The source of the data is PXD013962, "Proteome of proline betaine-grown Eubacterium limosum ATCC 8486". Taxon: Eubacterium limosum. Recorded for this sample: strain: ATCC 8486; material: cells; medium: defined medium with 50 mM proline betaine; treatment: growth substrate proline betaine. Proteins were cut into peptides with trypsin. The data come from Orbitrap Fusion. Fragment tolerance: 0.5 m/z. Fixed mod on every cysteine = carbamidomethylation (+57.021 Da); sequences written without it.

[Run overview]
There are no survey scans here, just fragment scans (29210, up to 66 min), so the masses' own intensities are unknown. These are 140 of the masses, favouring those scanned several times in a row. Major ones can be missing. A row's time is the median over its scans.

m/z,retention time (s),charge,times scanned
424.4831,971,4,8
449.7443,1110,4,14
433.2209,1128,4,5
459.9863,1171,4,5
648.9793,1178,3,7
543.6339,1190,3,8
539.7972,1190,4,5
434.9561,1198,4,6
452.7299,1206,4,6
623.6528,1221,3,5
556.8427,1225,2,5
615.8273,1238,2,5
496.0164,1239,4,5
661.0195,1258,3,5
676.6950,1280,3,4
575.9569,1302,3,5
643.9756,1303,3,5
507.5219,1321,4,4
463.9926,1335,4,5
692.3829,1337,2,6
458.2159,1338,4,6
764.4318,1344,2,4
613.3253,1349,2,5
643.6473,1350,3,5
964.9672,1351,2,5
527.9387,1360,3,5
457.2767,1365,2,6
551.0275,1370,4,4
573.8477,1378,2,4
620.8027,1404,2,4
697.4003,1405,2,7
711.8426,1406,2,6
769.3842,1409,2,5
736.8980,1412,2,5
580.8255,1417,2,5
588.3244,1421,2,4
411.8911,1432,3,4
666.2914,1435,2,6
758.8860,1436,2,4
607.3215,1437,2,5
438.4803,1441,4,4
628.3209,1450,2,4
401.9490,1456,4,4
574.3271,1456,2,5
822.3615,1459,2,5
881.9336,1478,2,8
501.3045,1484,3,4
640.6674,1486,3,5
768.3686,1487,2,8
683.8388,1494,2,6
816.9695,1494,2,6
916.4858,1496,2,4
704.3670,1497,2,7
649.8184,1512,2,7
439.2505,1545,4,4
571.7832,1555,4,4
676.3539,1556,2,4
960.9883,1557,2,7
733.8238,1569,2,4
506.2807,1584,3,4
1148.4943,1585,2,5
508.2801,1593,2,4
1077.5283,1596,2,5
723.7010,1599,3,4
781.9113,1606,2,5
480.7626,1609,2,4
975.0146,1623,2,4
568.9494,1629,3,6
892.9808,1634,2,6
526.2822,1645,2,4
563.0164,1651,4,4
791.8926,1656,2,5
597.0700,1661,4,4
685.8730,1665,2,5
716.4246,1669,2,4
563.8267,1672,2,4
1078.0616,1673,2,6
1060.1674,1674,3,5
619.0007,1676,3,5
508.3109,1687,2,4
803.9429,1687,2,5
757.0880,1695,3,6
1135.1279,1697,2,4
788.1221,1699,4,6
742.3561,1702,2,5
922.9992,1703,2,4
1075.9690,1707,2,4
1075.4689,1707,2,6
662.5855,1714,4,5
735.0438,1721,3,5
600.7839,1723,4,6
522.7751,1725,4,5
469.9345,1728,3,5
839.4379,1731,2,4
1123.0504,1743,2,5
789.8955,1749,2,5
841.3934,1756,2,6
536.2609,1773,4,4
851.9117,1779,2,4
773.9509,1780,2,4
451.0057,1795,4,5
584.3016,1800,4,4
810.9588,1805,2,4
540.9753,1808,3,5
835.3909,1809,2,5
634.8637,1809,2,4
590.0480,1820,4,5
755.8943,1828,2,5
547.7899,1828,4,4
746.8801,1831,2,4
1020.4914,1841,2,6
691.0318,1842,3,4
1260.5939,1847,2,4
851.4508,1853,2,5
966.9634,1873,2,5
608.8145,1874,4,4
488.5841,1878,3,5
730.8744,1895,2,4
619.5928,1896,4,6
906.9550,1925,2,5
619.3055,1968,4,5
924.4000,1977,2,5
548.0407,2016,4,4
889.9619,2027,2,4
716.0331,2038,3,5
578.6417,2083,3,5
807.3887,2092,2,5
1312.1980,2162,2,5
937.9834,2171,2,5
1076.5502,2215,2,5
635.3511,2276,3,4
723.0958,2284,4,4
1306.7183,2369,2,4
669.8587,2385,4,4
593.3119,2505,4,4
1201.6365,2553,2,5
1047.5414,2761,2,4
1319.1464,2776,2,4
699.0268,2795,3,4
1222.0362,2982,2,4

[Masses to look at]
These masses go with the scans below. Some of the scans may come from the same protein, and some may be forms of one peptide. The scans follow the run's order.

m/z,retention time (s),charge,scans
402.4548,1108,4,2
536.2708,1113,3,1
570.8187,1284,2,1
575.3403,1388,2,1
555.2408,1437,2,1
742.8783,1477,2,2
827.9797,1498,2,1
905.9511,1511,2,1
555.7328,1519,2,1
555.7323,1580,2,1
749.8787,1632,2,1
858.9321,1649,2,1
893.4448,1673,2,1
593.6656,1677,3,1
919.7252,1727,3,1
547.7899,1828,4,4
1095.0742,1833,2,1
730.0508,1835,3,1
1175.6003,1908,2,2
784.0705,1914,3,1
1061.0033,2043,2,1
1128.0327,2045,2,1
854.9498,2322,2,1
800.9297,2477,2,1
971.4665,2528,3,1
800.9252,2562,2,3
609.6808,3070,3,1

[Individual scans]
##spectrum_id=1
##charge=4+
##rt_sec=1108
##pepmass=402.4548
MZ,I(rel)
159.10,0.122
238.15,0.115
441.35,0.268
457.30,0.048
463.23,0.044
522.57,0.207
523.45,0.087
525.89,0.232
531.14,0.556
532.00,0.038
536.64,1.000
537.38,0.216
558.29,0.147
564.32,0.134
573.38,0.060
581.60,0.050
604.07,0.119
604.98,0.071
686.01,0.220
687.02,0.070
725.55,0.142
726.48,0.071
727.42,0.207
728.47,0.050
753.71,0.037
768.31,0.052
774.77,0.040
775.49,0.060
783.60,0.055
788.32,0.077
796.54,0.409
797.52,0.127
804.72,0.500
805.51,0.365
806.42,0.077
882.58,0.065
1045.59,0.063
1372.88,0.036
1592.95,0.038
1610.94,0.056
Matched peaks:
m/z 768.31: y(7)
m/z 531.14: y(9)²⁺ +YE
m/z 581.60: y(10)²⁺ +T
m/z 463.23: y(12)³⁺ +KP
m/z 775.49: y(13)²⁺ +Y
m/z 522.57: y(9)-NH3²⁺
Best candidate: GYKPTYEGHTGQIR (90%)

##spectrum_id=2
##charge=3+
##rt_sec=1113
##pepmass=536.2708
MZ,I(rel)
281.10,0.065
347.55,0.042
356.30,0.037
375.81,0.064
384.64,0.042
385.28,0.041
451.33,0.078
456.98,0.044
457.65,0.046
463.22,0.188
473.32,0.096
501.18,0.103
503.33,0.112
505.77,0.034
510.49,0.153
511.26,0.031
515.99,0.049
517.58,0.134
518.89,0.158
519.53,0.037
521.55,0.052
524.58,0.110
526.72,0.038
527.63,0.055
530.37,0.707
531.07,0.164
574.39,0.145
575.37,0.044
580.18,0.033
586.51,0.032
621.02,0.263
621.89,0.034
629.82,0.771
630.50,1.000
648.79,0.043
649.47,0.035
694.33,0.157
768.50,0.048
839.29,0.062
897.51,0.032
The same neutral mass as scan 1, at another charge and at about the same time. Recurring here: scan 1's y(7), y(9)²⁺ and y(12)³⁺.
Matched peaks:
m/z 473.32: y(4)
m/z 574.39: y(5) +T
m/z 768.50: y(7) +GH
m/z 897.51: y(8) +E
m/z 531.07: y(9)²⁺ +Y
m/z 629.82: y(11)²⁺ +PT
m/z 463.22: y(12)³⁺ +K
m/z 839.29: b(7)
m/z 621.02: y(11)-H2O²⁺
m/z 517.58: b(9)²⁺ or y(13)³⁺
m/z 694.33: y(12)²⁺ or y(6)-NH3
m/z 575.37: y(5) M+1
Best candidate: GYKPTYEGHTGQIR (99%)

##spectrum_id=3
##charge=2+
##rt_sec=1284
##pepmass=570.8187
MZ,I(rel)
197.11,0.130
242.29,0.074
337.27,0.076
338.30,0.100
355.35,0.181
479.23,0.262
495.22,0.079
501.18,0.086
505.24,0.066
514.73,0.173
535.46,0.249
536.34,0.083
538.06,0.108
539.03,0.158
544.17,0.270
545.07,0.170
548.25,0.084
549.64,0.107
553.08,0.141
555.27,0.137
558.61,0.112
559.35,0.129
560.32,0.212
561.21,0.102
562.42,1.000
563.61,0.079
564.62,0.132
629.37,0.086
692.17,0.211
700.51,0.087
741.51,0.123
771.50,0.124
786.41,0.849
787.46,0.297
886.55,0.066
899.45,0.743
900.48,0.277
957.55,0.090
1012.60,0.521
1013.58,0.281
Matched peaks:
m/z 560.32: y(4)
m/z 786.41: y(6) +PE
m/z 899.45: y(7) +L
m/z 1012.60: y(8) +I
m/z 242.29: b(2) +KI
m/z 355.35: b(3) +L
m/z 337.27: b(3)-H2O
m/z 338.30: b(3)-NH3
m/z 561.21: y(4) M+1
m/z 787.46: y(6) M+1
m/z 900.48: y(7) M+1
m/z 1013.58: y(8) M+1
Best candidate: KILPEYYSK (99%)

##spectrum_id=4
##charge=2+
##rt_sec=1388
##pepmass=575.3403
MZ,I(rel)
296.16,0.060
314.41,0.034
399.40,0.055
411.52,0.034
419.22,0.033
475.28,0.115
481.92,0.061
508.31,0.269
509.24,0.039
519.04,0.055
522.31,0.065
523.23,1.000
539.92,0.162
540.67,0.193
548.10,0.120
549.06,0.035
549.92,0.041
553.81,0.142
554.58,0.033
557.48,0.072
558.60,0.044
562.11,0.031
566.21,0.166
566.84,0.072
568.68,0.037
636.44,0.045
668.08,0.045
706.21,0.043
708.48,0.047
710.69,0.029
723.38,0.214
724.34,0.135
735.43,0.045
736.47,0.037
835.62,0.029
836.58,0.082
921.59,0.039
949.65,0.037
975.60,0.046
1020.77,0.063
Matched peaks:
m/z 508.31: y(4)
m/z 636.44: y(5) +Q
m/z 723.38: y(6) +S
m/z 836.58: y(7) +I
m/z 949.65: y(8) +L
m/z 475.28: y(8)²⁺
m/z 975.60: b(9)
m/z 296.16: b(3)-H2O
m/z 399.40: a(4)
m/z 566.21: precursor-H2O²⁺
m/z 509.24: y(4) M+1
Best candidate: LSLISQPHVR (99%)

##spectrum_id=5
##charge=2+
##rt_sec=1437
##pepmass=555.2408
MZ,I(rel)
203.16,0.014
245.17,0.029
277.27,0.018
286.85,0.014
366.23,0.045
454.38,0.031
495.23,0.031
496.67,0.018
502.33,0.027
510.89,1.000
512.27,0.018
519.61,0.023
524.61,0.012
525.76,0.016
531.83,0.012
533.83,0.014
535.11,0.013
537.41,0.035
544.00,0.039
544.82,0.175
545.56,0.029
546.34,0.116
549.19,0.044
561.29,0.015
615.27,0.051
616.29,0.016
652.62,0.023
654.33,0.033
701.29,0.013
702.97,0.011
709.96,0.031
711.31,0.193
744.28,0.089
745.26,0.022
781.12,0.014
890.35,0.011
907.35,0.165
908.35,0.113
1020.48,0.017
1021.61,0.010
Matched peaks:
m/z 203.16: y(2) +LA
m/z 366.23: y(3) +Y
m/z 495.23: y(4) +E
m/z 615.27: b(5)
m/z 744.28: b(6) +E
m/z 907.35: b(7) +Y
m/z 546.34: precursor-H2O²⁺
m/z 616.29: b(5) M+1
m/z 745.26: b(6) M+1
m/z 908.35: b(7) M+1
Best candidate: NNQEEEYLA (99%)

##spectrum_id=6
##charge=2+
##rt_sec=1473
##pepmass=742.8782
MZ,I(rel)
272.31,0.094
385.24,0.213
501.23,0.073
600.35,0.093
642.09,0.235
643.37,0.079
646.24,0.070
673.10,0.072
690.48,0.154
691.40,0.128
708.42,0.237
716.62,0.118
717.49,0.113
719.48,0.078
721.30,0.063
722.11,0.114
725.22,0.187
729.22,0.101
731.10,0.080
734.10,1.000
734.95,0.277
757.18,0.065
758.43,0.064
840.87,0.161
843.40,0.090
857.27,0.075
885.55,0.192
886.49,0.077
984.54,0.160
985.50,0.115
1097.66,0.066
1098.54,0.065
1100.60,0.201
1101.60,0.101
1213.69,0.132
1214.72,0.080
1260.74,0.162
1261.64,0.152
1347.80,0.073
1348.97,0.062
Matched peaks:
m/z 272.31: y(2) +PR
m/z 385.24: y(3) +I
m/z 885.55: y(8)
m/z 984.54: y(9) +V
m/z 1097.66: y(10) +L
m/z 1260.74: y(11) +Y
m/z 1347.80: y(12) +S
m/z 501.23: b(4)
m/z 600.35: b(5) +V
m/z 843.40: b(7) +QD
m/z 1100.60: b(10) +AAD
m/z 1213.69: b(11) +I
m/z 734.10: precursor-H2O²⁺
m/z 1101.60: b(10) M+1
m/z 1214.72: b(11) M+1
m/z 1261.64: y(11) M+1
m/z 1348.97: y(12) M+1
Best candidate: HSYLVQDAADIPR (99%)

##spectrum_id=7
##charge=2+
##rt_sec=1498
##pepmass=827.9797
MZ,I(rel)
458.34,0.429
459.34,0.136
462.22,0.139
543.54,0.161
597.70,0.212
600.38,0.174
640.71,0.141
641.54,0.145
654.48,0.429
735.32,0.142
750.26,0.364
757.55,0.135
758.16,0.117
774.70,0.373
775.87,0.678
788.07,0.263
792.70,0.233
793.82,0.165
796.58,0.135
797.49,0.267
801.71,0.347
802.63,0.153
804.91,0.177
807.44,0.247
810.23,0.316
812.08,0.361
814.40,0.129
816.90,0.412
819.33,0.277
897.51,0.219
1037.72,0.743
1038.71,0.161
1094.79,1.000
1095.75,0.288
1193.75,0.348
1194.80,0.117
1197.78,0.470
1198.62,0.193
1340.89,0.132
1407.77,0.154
Matched peaks:
m/z 458.34: y(4)
m/z 654.48: y(6) +PV
m/z 1037.72: y(10)
m/z 1094.79: y(11) +G
m/z 1193.75: y(12) +V
m/z 597.70: y(12)²⁺
m/z 1340.89: y(13) +F
m/z 750.26: y(15)²⁺ +TG
m/z 462.22: b(5)
m/z 1197.78: b(13)
m/z 1407.77: b(15) +PL
m/z 600.38: b(7)-H2O
m/z 819.33: precursor-H2O²⁺
m/z 459.34: y(4) M+1
m/z 1038.71: y(10) M+1
m/z 1095.75: y(11) M+1
m/z 1194.80: y(12) M+1
m/z 1198.62: b(13) M+1
Best candidate: GVTGFVGPASKPVPLTK (99%)

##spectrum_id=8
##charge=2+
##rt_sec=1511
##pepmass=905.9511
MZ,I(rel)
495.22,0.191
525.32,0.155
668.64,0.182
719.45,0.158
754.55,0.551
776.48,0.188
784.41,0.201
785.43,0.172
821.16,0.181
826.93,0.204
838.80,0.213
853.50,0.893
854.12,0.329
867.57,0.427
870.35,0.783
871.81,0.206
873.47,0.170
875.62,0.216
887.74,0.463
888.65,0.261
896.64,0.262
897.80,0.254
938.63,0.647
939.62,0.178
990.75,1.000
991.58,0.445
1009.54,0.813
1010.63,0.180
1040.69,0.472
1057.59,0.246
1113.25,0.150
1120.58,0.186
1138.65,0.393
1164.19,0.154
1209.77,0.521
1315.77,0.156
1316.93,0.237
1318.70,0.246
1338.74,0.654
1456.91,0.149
Matched peaks:
m/z 525.32: y(5)
m/z 754.55: y(7) +ND
m/z 867.57: y(8) +L
m/z 938.63: y(9) +A
m/z 1009.54: y(10) +A
m/z 1138.65: y(11) +E
m/z 1209.77: y(12) +A
m/z 1338.74: y(13) +E
m/z 719.45: y(14)²⁺ +V
m/z 776.48: y(15)²⁺ +N
m/z 826.93: y(16)²⁺ +T
m/z 870.35: y(17)²⁺ +S
m/z 873.47: b(9)
m/z 1057.59: b(11) +AL
m/z 1456.91: b(15)
m/z 1120.58: y(11)-H2O
m/z 784.41: b(8)-H2O
m/z 939.62: y(9) M+1
m/z 1010.63: y(10) M+1
Best candidate: ASTNVEAEAALNDAVAHK (99%)

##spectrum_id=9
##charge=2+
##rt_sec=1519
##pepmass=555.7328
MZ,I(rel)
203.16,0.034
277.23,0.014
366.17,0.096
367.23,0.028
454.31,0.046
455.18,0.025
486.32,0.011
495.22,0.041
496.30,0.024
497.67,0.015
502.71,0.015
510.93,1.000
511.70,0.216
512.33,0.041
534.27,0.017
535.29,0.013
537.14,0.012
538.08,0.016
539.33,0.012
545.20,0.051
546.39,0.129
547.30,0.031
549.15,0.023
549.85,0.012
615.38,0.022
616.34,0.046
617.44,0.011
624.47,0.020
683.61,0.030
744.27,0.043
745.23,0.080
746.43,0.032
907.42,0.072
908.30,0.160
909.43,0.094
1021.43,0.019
Matched peaks:
m/z 203.16: y(2) +LA
m/z 366.17: y(3) +Y
m/z 495.22: y(4) +E
m/z 616.34: b(5)
m/z 745.23: b(6) +E
m/z 908.30: b(7) +Y
m/z 1021.43: b(8) +L
m/z 546.39: precursor-H2O²⁺
m/z 367.23: y(3) M+1
m/z 617.44: b(5) M+1
m/z 909.43: b(7) M+1
Best candidate: N[+0.9840]NQEEEYLA (45%); or NN[+0.9840]QEEEYLA (40%); or NNQ[+0.9840]EEEYLA (10%)

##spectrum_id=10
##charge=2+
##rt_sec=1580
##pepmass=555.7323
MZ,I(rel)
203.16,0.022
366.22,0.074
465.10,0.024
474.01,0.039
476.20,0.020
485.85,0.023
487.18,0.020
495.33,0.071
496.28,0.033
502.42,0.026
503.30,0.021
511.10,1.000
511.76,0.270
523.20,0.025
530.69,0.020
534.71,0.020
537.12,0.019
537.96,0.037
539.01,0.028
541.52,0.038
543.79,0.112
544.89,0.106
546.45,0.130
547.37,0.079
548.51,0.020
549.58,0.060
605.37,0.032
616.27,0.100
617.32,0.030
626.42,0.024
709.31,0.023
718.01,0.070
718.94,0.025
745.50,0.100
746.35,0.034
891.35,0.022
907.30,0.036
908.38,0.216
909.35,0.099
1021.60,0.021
Matched peaks:
m/z 203.16: y(2) +LA
m/z 366.22: y(3) +Y
m/z 495.33: y(4) +E
m/z 487.18: b(4)
m/z 616.27: b(5) +E
m/z 745.50: b(6) +E
m/z 908.38: b(7) +Y
m/z 1021.60: b(8) +L
m/z 891.35: b(7)-NH3
m/z 546.45: precursor-H2O²⁺
m/z 617.32: b(5) M+1
m/z 746.35: b(6) M+1
m/z 909.35: b(7) M+1
Best candidate: NN[+0.9840]QEEEYLA (45%); or N[+0.9840]NQEEEYLA (40%); or NNQ[+0.9840]EEEYLA (10%)

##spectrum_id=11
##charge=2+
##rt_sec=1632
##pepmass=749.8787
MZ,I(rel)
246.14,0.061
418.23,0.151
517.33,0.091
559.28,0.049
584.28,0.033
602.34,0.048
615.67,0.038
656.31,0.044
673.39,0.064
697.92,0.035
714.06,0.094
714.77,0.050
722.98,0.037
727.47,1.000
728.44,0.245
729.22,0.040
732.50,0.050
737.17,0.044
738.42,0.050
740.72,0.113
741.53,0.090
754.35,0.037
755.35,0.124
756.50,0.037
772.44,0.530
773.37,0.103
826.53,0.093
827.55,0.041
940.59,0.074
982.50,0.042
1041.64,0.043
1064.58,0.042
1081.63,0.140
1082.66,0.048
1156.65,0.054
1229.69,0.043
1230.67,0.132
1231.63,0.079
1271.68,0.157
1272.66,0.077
Matched peaks:
m/z 246.14: y(2) +AR
m/z 418.23: y(4) +GD
m/z 517.33: y(5) +V
m/z 727.47: y(7) +PI
m/z 826.53: y(8) +V
m/z 940.59: y(9) +N
m/z 1041.64: y(10) +T
m/z 1156.65: y(11) +D
m/z 1271.68: y(12) +D
m/z 559.28: b(5)
m/z 673.39: b(6) +N
m/z 772.44: b(7) +V
m/z 982.50: b(9) +PI
m/z 1081.63: b(10) +V
m/z 656.31: b(6)-NH3
m/z 754.35: b(7)-H2O
m/z 755.35: b(7)-NH3
m/z 1064.58: b(10)-NH3
m/z 740.72: precursor-H2O²⁺
m/z 728.44: y(7) M+1
m/z 756.50: b(7)-NH3 M+1
m/z 773.37: b(7) M+1
m/z 827.55: y(8) M+1
m/z 1082.66: b(10) M+1
m/z 1272.66: y(12) M+1
Best candidate: NIDDTNVPIVGDAR (99%)

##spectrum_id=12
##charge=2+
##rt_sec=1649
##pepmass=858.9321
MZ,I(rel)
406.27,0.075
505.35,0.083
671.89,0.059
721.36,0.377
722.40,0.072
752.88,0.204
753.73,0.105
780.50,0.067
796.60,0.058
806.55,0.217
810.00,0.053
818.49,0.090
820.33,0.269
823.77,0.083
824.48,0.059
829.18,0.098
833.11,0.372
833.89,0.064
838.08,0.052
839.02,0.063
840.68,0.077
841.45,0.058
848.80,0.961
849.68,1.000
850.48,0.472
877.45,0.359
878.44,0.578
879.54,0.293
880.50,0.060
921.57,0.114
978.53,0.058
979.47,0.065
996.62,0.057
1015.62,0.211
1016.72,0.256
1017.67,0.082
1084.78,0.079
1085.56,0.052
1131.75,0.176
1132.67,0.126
Matched peaks:
m/z 406.27: y(3) +ACR
m/z 505.35: y(4) +V
m/z 721.36: y(6) +SE
m/z 820.33: y(7) +V
m/z 921.57: y(8) +T
m/z 1131.75: y(10) +PL
m/z 752.88: y(14)²⁺
m/z 796.60: b(8)
m/z 996.62: b(10) +TV
m/z 671.89: y(12)-H2O²⁺
m/z 978.53: b(10)-H2O
m/z 849.68: precursor-H2O²⁺
m/z 722.40: y(6) M+1
m/z 1132.67: y(10) M+1
Best candidate: VISGDNPLTVSEVACR (90%)

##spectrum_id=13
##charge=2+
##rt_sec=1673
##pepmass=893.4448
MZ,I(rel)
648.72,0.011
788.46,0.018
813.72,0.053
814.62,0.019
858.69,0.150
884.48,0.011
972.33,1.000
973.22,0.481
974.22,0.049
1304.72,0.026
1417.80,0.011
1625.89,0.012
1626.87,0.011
Matched peaks:
m/z 788.46: y(6)
m/z 1304.72: y(10)
m/z 1417.80: y(11) +I
Best candidate: GPTLIECQVHEDFIK (60%)

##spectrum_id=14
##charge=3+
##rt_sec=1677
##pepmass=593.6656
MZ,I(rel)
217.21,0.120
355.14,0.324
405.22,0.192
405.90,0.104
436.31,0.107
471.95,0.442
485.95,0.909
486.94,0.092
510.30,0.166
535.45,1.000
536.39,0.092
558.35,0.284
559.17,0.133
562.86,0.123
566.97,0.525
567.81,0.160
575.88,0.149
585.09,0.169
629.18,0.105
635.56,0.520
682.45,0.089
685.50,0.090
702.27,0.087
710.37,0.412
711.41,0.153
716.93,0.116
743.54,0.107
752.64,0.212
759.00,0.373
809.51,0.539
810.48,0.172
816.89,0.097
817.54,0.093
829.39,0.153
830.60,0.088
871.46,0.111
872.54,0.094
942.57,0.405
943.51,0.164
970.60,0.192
Matched peaks:
m/z 510.30: y(4)
m/z 710.37: y(6) +LS
m/z 809.51: y(7) +V
m/z 405.22: y(7)²⁺
m/z 575.88: y(12)²⁺
m/z 871.46: b(9)
m/z 436.31: b(9)²⁺
m/z 970.60: b(10) +V
m/z 485.95: b(10)²⁺
m/z 535.45: b(11)²⁺ +V
m/z 635.56: b(13)²⁺ +LS
m/z 716.93: b(14)²⁺ +Y
m/z 752.64: b(15)²⁺ +A
m/z 816.89: b(16)²⁺ +E
m/z 682.45: b(6)-H2O
m/z 743.54: b(15)-H2O²⁺
m/z 711.41: y(6) M+1
m/z 810.48: y(7) M+1
Best candidate: RPIVYAGGGVVLSYAEK (99%)

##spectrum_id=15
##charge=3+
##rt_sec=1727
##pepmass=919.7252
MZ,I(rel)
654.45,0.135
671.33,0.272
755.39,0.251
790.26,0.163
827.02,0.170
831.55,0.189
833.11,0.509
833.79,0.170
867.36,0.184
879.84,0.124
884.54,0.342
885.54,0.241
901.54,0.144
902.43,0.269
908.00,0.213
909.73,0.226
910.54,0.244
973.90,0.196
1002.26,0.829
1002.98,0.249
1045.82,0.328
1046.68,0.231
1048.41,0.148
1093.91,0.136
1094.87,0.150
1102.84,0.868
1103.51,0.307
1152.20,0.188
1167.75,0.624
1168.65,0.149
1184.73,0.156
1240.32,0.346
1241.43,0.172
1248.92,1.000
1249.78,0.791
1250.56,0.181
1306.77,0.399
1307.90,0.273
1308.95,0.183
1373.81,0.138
Matched peaks:
m/z 909.73: y(15)²⁺
m/z 973.90: y(16)²⁺ +Q
m/z 1002.26: y(17)²⁺ +G
m/z 1045.82: y(18)²⁺ +S
m/z 833.11: y(21)³⁺ +YEN
m/z 654.45: b(11)-H2O²⁺
m/z 1102.84: y(19)²⁺ or b(19)²⁺
m/z 1248.92: y(21)²⁺ or b(21)²⁺
Best candidate: MEYENSGQAEWYVAHTYSGYENK via the M+1 peak (60%); or MEYENSGQAEWYVAHTYSGYEN[+0.9840]K (15%); or MEYENSGQ[+0.9840]AEWYVAHTYSGYENK (5%)

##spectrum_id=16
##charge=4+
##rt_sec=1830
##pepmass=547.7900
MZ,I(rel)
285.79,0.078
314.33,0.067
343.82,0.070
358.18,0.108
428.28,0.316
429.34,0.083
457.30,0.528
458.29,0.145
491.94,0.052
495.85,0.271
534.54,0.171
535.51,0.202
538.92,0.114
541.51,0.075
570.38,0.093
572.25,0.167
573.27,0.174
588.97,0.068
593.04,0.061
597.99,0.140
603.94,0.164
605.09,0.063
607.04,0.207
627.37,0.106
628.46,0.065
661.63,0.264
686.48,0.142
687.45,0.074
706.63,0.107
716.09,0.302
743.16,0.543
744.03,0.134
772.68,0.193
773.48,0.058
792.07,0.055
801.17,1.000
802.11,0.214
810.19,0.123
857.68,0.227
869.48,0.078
Matched peaks:
m/z 358.18: y(3) +NPK
m/z 457.30: y(4) +V
m/z 570.38: y(5) +L
m/z 285.79: y(5)²⁺
m/z 627.37: y(6) +G
m/z 314.33: y(6)²⁺
m/z 428.28: y(8)²⁺ +DL
m/z 603.94: y(11)²⁺ +THL
m/z 661.63: y(12)²⁺ +D
m/z 743.16: y(13)²⁺ +Y
m/z 495.85: y(13)³⁺
m/z 491.94: b(8)²⁺
m/z 810.19: b(14)²⁺
m/z 573.27: b(5)-H2O
m/z 716.09: b(12)-H2O²⁺
m/z 801.17: b(14)-H2O²⁺
m/z 458.29: y(4) M+1
Best candidate: ENHPLLYDTHLDLGLVNPK (99%)

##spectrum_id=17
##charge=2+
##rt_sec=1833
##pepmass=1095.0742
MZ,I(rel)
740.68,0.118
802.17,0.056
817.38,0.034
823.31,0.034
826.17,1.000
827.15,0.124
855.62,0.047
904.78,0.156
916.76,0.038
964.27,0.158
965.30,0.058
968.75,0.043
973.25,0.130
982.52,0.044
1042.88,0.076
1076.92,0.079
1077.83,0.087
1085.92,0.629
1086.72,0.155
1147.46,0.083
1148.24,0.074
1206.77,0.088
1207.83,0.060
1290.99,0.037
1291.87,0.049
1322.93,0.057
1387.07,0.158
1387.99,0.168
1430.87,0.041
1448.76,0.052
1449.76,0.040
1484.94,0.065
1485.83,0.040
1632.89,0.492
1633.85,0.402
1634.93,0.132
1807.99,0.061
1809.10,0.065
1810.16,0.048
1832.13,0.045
Matched peaks:
m/z 740.68: y(7)
m/z 855.62: y(8) +D
m/z 968.75: y(9) +L
m/z 1206.77: y(11) +TH
m/z 1484.94: y(13) +YD
m/z 1807.99: y(16) +PLL
m/z 904.78: y(16)²⁺
m/z 982.52: b(8)
m/z 1448.76: b(12)
m/z 1430.87: b(12)-H2O
m/z 973.25: y(17)²⁺ or b(17)²⁺
m/z 1085.92: precursor-H2O²⁺
m/z 1207.83: y(11) M+1
m/z 1449.76: b(12) M+1
m/z 1485.83: y(13) M+1
m/z 1809.10: y(16) M+1
Best candidate: ENHPLLYDTHLDLGLVNPK via the M+1 peak (90%)

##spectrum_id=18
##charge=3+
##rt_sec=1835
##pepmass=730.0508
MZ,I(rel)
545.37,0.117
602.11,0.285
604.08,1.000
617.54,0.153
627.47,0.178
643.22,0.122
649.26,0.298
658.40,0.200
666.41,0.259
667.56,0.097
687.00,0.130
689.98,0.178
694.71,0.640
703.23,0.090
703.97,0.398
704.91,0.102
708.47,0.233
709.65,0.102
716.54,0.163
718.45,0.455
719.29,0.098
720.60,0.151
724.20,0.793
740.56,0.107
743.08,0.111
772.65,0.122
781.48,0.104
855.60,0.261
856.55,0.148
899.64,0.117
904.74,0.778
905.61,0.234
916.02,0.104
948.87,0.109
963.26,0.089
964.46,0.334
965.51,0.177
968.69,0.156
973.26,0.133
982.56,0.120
Same neutral mass as scan 16, in a different charge state and at about the same time. Shared peaks include scan 16's y(6), y(11)²⁺ and y(13)²⁺.
Matched peaks:
m/z 627.47: y(6)
m/z 740.56: y(7) +L
m/z 855.60: y(8) +D
m/z 968.69: y(9) +L
m/z 604.08: y(11)²⁺ +TH
m/z 743.08: y(13)²⁺ +YD
m/z 904.74: y(16)²⁺ +PLL
m/z 982.56: b(8)
m/z 781.48: b(13)²⁺
m/z 916.02: b(16)²⁺ +GLV
m/z 649.26: y(17)³⁺ or b(17)³⁺
m/z 973.26: b(17)²⁺ or y(17)²⁺
m/z 724.20: precursor-H2O³⁺
m/z 856.55: y(8) M+1
Best candidate: ENHPLLYDTHLDLGLVNPK (99%)

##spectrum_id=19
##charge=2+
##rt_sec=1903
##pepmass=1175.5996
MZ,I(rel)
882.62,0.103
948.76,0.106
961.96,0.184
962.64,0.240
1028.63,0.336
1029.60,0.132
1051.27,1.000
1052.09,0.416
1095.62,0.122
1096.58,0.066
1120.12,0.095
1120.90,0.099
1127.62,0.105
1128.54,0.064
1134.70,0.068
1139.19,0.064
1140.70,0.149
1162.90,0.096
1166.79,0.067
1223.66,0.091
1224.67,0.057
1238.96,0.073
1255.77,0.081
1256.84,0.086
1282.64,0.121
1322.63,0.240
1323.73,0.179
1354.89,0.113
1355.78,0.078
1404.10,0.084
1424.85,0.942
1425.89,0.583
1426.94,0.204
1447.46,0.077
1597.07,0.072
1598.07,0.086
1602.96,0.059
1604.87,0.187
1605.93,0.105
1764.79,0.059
Matched peaks:
m/z 1028.63: y(9)
m/z 1127.62: y(10) +V
m/z 1255.77: y(11) +Q
m/z 1354.89: y(12) +V
m/z 1597.07: y(14) +LE
m/z 1095.62: b(9)
m/z 1223.66: b(10) +Q
m/z 1322.63: b(11) +V
m/z 1166.79: precursor-H2O²⁺
m/z 1029.60: y(9) M+1
m/z 1096.58: b(9) M+1
m/z 1128.54: y(10) M+1
m/z 1224.67: b(10) M+1
m/z 1323.73: b(11) M+1
m/z 1355.78: y(12) M+1
m/z 1598.07: y(14) M+1
Best candidate: HMEDQILEVQVPVQEVVETK (90%)

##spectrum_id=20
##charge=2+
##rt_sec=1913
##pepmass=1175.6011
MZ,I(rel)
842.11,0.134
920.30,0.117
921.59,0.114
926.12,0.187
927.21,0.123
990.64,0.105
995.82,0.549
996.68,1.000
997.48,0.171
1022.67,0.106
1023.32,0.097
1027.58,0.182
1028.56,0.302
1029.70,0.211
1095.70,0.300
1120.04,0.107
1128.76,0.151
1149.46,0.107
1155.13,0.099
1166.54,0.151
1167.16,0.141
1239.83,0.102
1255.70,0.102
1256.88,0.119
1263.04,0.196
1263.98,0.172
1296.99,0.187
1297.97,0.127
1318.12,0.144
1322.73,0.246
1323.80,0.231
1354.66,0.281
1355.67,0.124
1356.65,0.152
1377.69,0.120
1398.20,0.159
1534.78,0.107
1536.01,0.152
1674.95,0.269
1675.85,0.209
The same precursor as scan 19 and at about the same time. Shared peaks include that scan's b(9), b(11), y(9), y(11) and y(12).
Matched peaks:
m/z 1028.56: y(9)
m/z 1255.70: y(11) +QV
m/z 1354.66: y(12) +V
m/z 996.68: b(8)
m/z 1095.70: b(9) +V
m/z 1322.73: b(11) +QV
m/z 1166.54: precursor-H2O²⁺
m/z 1029.70: y(9) M+1
m/z 1323.80: b(11) M+1
m/z 1355.67: y(12) M+1
Best candidate: HMEDQILEVQVPVQEVVETK (60%)

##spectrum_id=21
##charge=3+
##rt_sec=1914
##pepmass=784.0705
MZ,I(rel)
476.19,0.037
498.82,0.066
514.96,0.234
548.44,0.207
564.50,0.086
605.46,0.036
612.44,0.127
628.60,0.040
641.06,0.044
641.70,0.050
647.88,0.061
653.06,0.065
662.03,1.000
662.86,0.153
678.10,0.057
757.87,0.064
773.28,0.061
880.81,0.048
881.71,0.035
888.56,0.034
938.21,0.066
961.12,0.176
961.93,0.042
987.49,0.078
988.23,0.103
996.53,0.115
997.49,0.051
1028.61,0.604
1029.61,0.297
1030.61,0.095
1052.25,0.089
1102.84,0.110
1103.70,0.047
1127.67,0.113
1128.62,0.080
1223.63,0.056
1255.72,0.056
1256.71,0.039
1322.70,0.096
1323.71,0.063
Same neutral mass as scan 19, in a different charge state and at about the same time. Shared peaks include scan 19's b(10), b(11), y(9), y(10) and y(11).
Matched peaks:
m/z 476.19: y(4)
m/z 1028.61: y(9)
m/z 514.96: y(9)²⁺
m/z 1127.67: y(10) +V
m/z 564.50: y(10)²⁺
m/z 1255.72: y(11) +Q
m/z 628.60: y(11)²⁺
m/z 678.10: y(12)²⁺ +V
m/z 996.53: b(8)
m/z 498.82: b(8)²⁺
m/z 548.44: b(9)²⁺ +V
m/z 1223.63: b(10) +Q
m/z 612.44: b(10)²⁺
m/z 1322.70: b(11) +V
m/z 662.03: b(11)²⁺
m/z 888.56: b(15)²⁺
m/z 938.21: b(16)²⁺ +V
m/z 987.49: b(17)²⁺ +V
m/z 1052.25: b(18)²⁺ +E
m/z 1102.84: b(19)²⁺ +T
m/z 653.06: b(11)-H2O²⁺
m/z 997.49: b(8) M+1
m/z 1029.61: y(9) M+1
m/z 1128.62: y(10) M+1
m/z 1256.71: y(11) M+1
m/z 1323.71: b(11) M+1
Best candidate: HMEDQILEVQVPVQEVVETK (99%)

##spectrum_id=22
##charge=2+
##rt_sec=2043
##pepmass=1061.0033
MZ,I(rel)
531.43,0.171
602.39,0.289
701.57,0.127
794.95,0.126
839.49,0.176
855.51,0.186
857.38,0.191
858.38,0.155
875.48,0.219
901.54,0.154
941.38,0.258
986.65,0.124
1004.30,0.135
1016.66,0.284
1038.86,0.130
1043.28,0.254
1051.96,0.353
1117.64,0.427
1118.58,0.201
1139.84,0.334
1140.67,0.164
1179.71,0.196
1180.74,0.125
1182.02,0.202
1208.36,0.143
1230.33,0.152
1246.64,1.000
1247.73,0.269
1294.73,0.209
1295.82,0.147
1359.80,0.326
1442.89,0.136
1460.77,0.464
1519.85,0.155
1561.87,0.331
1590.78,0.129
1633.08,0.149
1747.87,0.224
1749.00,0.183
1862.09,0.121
Matched peaks:
m/z 531.43: y(5)
m/z 602.39: y(6) +A
m/z 701.57: y(7) +V
m/z 901.54: y(9) +EA
m/z 1016.66: y(10) +D
m/z 1117.64: y(11) +T
m/z 1246.64: y(12) +E
m/z 1359.80: y(13) +L
m/z 1460.77: y(14) +T
m/z 1561.87: y(15) +T
m/z 1633.08: y(16) +A
m/z 1747.87: y(17) +D
m/z 875.48: b(8)
m/z 1519.85: b(14)
m/z 1590.78: b(15) +A
m/z 1442.89: y(14)-H2O
m/z 857.38: b(8)-H2O
m/z 1004.30: y(19)²⁺ or b(9)
m/z 1051.96: precursor-H2O²⁺
m/z 1118.58: y(11) M+1
m/z 1247.73: y(12) M+1
m/z 1749.00: y(17) M+1
Best candidate: NCVDATTLETDEAVAEAALK (99%)

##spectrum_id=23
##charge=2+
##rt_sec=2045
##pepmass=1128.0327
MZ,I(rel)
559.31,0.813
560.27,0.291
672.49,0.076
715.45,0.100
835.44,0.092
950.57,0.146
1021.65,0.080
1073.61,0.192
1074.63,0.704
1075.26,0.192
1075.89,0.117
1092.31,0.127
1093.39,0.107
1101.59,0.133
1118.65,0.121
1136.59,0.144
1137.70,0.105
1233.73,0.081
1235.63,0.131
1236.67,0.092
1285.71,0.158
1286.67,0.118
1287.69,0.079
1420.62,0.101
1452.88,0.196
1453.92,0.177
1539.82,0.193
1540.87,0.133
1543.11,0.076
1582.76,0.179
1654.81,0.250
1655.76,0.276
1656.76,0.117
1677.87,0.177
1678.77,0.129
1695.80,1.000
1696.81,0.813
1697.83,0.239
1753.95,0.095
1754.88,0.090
Matched peaks: no ion series assigned
Best candidate: none found

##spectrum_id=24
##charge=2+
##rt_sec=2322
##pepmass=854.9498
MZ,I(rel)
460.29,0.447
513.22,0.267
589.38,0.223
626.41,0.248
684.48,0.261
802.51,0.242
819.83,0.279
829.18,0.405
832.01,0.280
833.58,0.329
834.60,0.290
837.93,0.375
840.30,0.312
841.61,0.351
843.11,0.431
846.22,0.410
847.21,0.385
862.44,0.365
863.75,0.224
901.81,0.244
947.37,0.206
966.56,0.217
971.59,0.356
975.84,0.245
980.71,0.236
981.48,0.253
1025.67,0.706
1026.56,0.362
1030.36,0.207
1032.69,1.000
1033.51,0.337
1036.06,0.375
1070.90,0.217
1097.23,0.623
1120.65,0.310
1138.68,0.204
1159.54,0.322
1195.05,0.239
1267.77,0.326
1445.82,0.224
Matched peaks:
m/z 460.29: y(4)
m/z 589.38: y(5) +E
m/z 862.44: y(7) +CI
m/z 1025.67: y(8) +Y
m/z 513.22: y(8)²⁺
m/z 1138.68: y(9) +L
m/z 1267.77: y(10) +E
m/z 684.48: b(6)
m/z 1120.65: b(9) +YCI
m/z 1445.82: b(12)-H2O
m/z 846.22: precursor-H2O²⁺
m/z 1026.56: y(8) M+1
Best candidate: TLVQELYCIETLAR (90%)

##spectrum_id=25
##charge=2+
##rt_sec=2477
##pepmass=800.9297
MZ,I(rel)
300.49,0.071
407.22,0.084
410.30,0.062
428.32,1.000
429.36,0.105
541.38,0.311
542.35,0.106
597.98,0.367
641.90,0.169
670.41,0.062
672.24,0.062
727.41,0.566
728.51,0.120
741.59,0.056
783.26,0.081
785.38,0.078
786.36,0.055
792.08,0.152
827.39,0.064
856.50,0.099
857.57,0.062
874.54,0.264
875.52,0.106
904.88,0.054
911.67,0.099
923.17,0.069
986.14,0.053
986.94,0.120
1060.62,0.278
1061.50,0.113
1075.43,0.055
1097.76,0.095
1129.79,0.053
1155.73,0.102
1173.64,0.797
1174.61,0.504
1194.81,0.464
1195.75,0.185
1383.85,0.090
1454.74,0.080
Matched peaks:
m/z 428.32: y(4)
m/z 541.38: y(5) +I
m/z 727.41: y(6) +W
m/z 911.67: y(8) +LA
m/z 1097.76: y(9) +W
m/z 1194.81: y(10) +P
m/z 597.98: y(10)²⁺
m/z 407.22: b(4)
m/z 874.54: b(8)
m/z 1060.62: b(9) +W
m/z 1173.64: b(10) +I
m/z 1383.85: b(12) +PI
m/z 1454.74: b(13) +A
m/z 410.30: y(4)-H2O
m/z 672.24: b(6)-H2O
m/z 785.38: b(7)-H2O
m/z 856.50: b(8)-H2O
m/z 1155.73: b(10)-H2O
m/z 792.08: precursor-H2O²⁺
m/z 429.36: y(4) M+1
m/z 542.35: y(5) M+1
m/z 728.51: y(6) M+1
m/z 857.57: b(8)-H2O M+1
m/z 875.52: b(8) M+1
m/z 1061.50: b(9) M+1
m/z 1174.61: b(10) M+1
m/z 1195.75: y(10) M+1
Best candidate: GFDSPWLAWIPIAK (99%)

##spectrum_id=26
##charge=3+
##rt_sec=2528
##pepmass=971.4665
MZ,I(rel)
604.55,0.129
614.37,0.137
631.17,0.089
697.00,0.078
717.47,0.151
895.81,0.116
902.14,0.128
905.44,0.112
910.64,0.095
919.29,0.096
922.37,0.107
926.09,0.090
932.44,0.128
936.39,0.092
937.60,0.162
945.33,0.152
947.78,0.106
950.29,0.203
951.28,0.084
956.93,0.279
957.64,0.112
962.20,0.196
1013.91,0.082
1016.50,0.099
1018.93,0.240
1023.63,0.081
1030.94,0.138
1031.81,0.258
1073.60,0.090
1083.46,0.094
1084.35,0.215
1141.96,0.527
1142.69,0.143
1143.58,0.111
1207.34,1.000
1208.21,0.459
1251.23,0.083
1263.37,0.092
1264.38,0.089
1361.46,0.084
Matched peaks:
m/z 614.37: y(6)
m/z 957.64: y(9) +DID
m/z 604.55: y(11)²⁺ +HI
m/z 717.47: y(13)²⁺ +LI
m/z 905.44: y(16)²⁺ +DME
m/z 962.20: y(17)²⁺ +N
m/z 1018.93: y(18)²⁺ +I
m/z 1084.35: y(19)²⁺ +M
m/z 1141.96: y(20)²⁺ +D
m/z 1207.34: y(21)²⁺ +M
m/z 631.17: b(6)
m/z 922.37: b(16)²⁺
Best candidate: GTNNLMDMINDMELIHIDIDPAEIGK (90%)

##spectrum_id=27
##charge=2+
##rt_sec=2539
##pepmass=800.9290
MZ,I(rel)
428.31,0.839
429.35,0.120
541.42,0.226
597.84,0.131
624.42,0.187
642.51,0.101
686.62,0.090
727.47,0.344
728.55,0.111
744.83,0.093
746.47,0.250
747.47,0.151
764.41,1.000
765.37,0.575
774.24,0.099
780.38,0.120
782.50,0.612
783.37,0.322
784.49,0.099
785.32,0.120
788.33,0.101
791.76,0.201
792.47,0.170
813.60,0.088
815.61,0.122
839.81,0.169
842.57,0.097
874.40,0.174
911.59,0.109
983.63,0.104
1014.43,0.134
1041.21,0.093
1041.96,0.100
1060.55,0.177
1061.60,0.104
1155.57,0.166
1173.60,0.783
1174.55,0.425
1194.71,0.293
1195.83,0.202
The same precursor as scan 25. The peaks in common include scan 25's b(9), b(10), y(4), y(5), y(6), y(8), y(10) and y(10)²⁺.
Matched peaks:
m/z 428.31: y(4)
m/z 541.42: y(5) +I
m/z 727.47: y(6) +W
m/z 911.59: y(8) +LA
m/z 1194.71: y(10) +PW
m/z 597.84: y(10)²⁺
m/z 874.40: b(8)
m/z 1060.55: b(9) +W
m/z 1173.60: b(10) +I
m/z 785.32: b(7)-H2O
m/z 1155.57: b(10)-H2O
m/z 429.35: y(4) M+1
m/z 728.55: y(6) M+1
m/z 1061.60: b(9) M+1
m/z 1174.55: b(10) M+1
m/z 1195.83: y(10) M+1
Best candidate: GFDSPWLAWIPIAK (90%)

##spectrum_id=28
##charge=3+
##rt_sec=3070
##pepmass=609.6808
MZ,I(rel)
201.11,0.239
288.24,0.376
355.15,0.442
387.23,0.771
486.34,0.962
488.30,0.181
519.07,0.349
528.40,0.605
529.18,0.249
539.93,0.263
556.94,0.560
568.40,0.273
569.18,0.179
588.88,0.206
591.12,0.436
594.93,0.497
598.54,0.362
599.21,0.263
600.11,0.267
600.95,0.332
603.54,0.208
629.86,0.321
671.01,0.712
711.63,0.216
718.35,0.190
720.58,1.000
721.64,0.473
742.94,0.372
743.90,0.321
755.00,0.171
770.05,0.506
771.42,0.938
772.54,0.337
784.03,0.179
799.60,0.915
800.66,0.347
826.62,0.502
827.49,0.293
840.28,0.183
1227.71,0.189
Matched peaks:
m/z 288.24: y(2) +LR
m/z 387.23: y(3) +V
m/z 486.34: y(4) +V
m/z 771.42: y(7) +GDL
m/z 1227.71: y(11)
m/z 742.94: y(14)²⁺ +GSI
m/z 799.60: y(15)²⁺ +L
m/z 599.21: b(6)
m/z 528.40: b(10)²⁺
m/z 556.94: b(11)²⁺ +G
m/z 720.58: b(14)²⁺ +DLV
m/z 770.05: b(15)²⁺ +V
m/z 826.62: b(16)²⁺ +L
m/z 711.63: b(14)-H2O²⁺
m/z 201.11: a(2)
m/z 671.01: y(12)²⁺ or b(13)²⁺
m/z 603.54: precursor-H2O³⁺
m/z 772.54: y(7) M+1
Best candidate: DLLGSIEDLVGDLVVLR via the M+1 peak (99%)

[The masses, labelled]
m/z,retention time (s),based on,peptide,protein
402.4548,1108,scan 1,GYKPTYEGHTGQIR,Acetolactate synthase (A0AAC9QXK5)
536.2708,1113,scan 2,GYKPTYEGHTGQIR,Acetolactate synthase (A0AAC9QXK5)
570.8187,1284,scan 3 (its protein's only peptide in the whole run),KILPEYYSK,ACT domain-containing protein (A0A1H0VKB3) (rests on one peptide)
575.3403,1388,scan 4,LSLISQPHVR,ATPase P (A0AAC9W331)
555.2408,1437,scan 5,NNQEEEYLA,Uncharacterized protein (A0A6N3EQA0)
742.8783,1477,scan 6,HSYLVQDAADIPR,Acetolactate synthase (A0AAC9QXK5)
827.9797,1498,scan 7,GVTGFVGPASKPVPLTK,nusG
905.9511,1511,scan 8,ASTNVEAEAALNDAVAHK,Acetolactate synthase (A0AAC9QXK5)
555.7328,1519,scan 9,N[+0.9840]NQEEEYLA (site uncertain),Uncharacterized protein (A0A6N3EQA0)
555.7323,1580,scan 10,NN[+0.9840]QEEEYLA (site uncertain),Uncharacterized protein (A0A6N3EQA0)
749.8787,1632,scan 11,NIDDTNVPIVGDAR,Acetolactate synthase (A0AAC9QXK5)
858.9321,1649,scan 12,VISGDNPLTVSEVACR,ATPase P (A0AAC9W331)
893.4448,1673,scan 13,GPTLIECQVHEDFIK (uncertain),"Acetolactate synthase (A0AAC9QXK5), if the peptide is right"
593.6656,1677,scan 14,RPIVYAGGGVVLSYAEK,Acetolactate synthase (A0AAC9QXK5)
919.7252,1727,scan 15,MEYENSGQAEWYVAHTYSGYENK via the M+1 peak (uncertain),"nusG, if the peptide is right"
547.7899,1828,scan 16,ENHPLLYDTHLDLGLVNPK,Acetolactate synthase (A0AAC9QXK5)
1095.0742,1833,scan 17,ENHPLLYDTHLDLGLVNPK via the M+1 peak,Acetolactate synthase (A0AAC9QXK5)
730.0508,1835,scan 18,ENHPLLYDTHLDLGLVNPK,Acetolactate synthase (A0AAC9QXK5)
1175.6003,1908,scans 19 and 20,HMEDQILEVQVPVQEVVETK,nusG
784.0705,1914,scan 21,HMEDQILEVQVPVQEVVETK,nusG
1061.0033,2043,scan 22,NCVDATTLETDEAVAEAALK,ATPase P (A0AAC9W331)
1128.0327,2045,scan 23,not assigned,-
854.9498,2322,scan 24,TLVQELYCIETLAR,ATPase P (A0AAC9W331)
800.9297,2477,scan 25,GFDSPWLAWIPIAK,Uncharacterized protein (A0A6N3EQA0)
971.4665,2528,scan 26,GTNNLMDMINDMELIHIDIDPAEIGK,Acetolactate synthase (A0AAC9QXK5)
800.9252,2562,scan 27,GFDSPWLAWIPIAK,Uncharacterized protein (A0A6N3EQA0)
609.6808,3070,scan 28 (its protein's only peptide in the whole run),DLLGSIEDLVGDLVVLR via the M+1 peak,ACT domain-containing protein (A0A1H0VKB3) (rests on one peptide)

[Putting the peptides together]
- Scans 1, 2, 6, 8, 11, 14, 16, 17, 18 and 26: 7 peptides of Acetolactate synthase (B2M23_10110, A0AAC9QXK5). These scans cover residues 124-136, 179-192, 203-219, 282-321, 348-366 and 512-529 of its 545 residues. Scan 13 may belong here too.
- Scans 3 and 28: 2 peptides of ACT domain-containing protein (B2M23_13920, A0A1H0VKB3). These scans cover residues 11-19 and 117-133 of its 144 residues.
- Scans 4, 12, 22 and 24: 4 peptides of ATPase P (B2M23_12270, A0AAC9W331). These scans cover residues 98-107, 283-296, 466-481 and 489-508 of its 795 residues.
- Scans 5, 9, 10, 25 and 27: 2 peptides of Uncharacterized protein (ELLFYP34_00113, A0A6N3EQA0). These scans cover residues 52-65 and 158-166 of its 166 residues.
- Scans 7, 19 and 21: 2 peptides of Transcription termination/antitermination protein NusG (nusG, A0AAC9QTX5). These scans cover residues 36-55 and 90-106 of its 179 residues. Scans 15 and 20 may belong here too.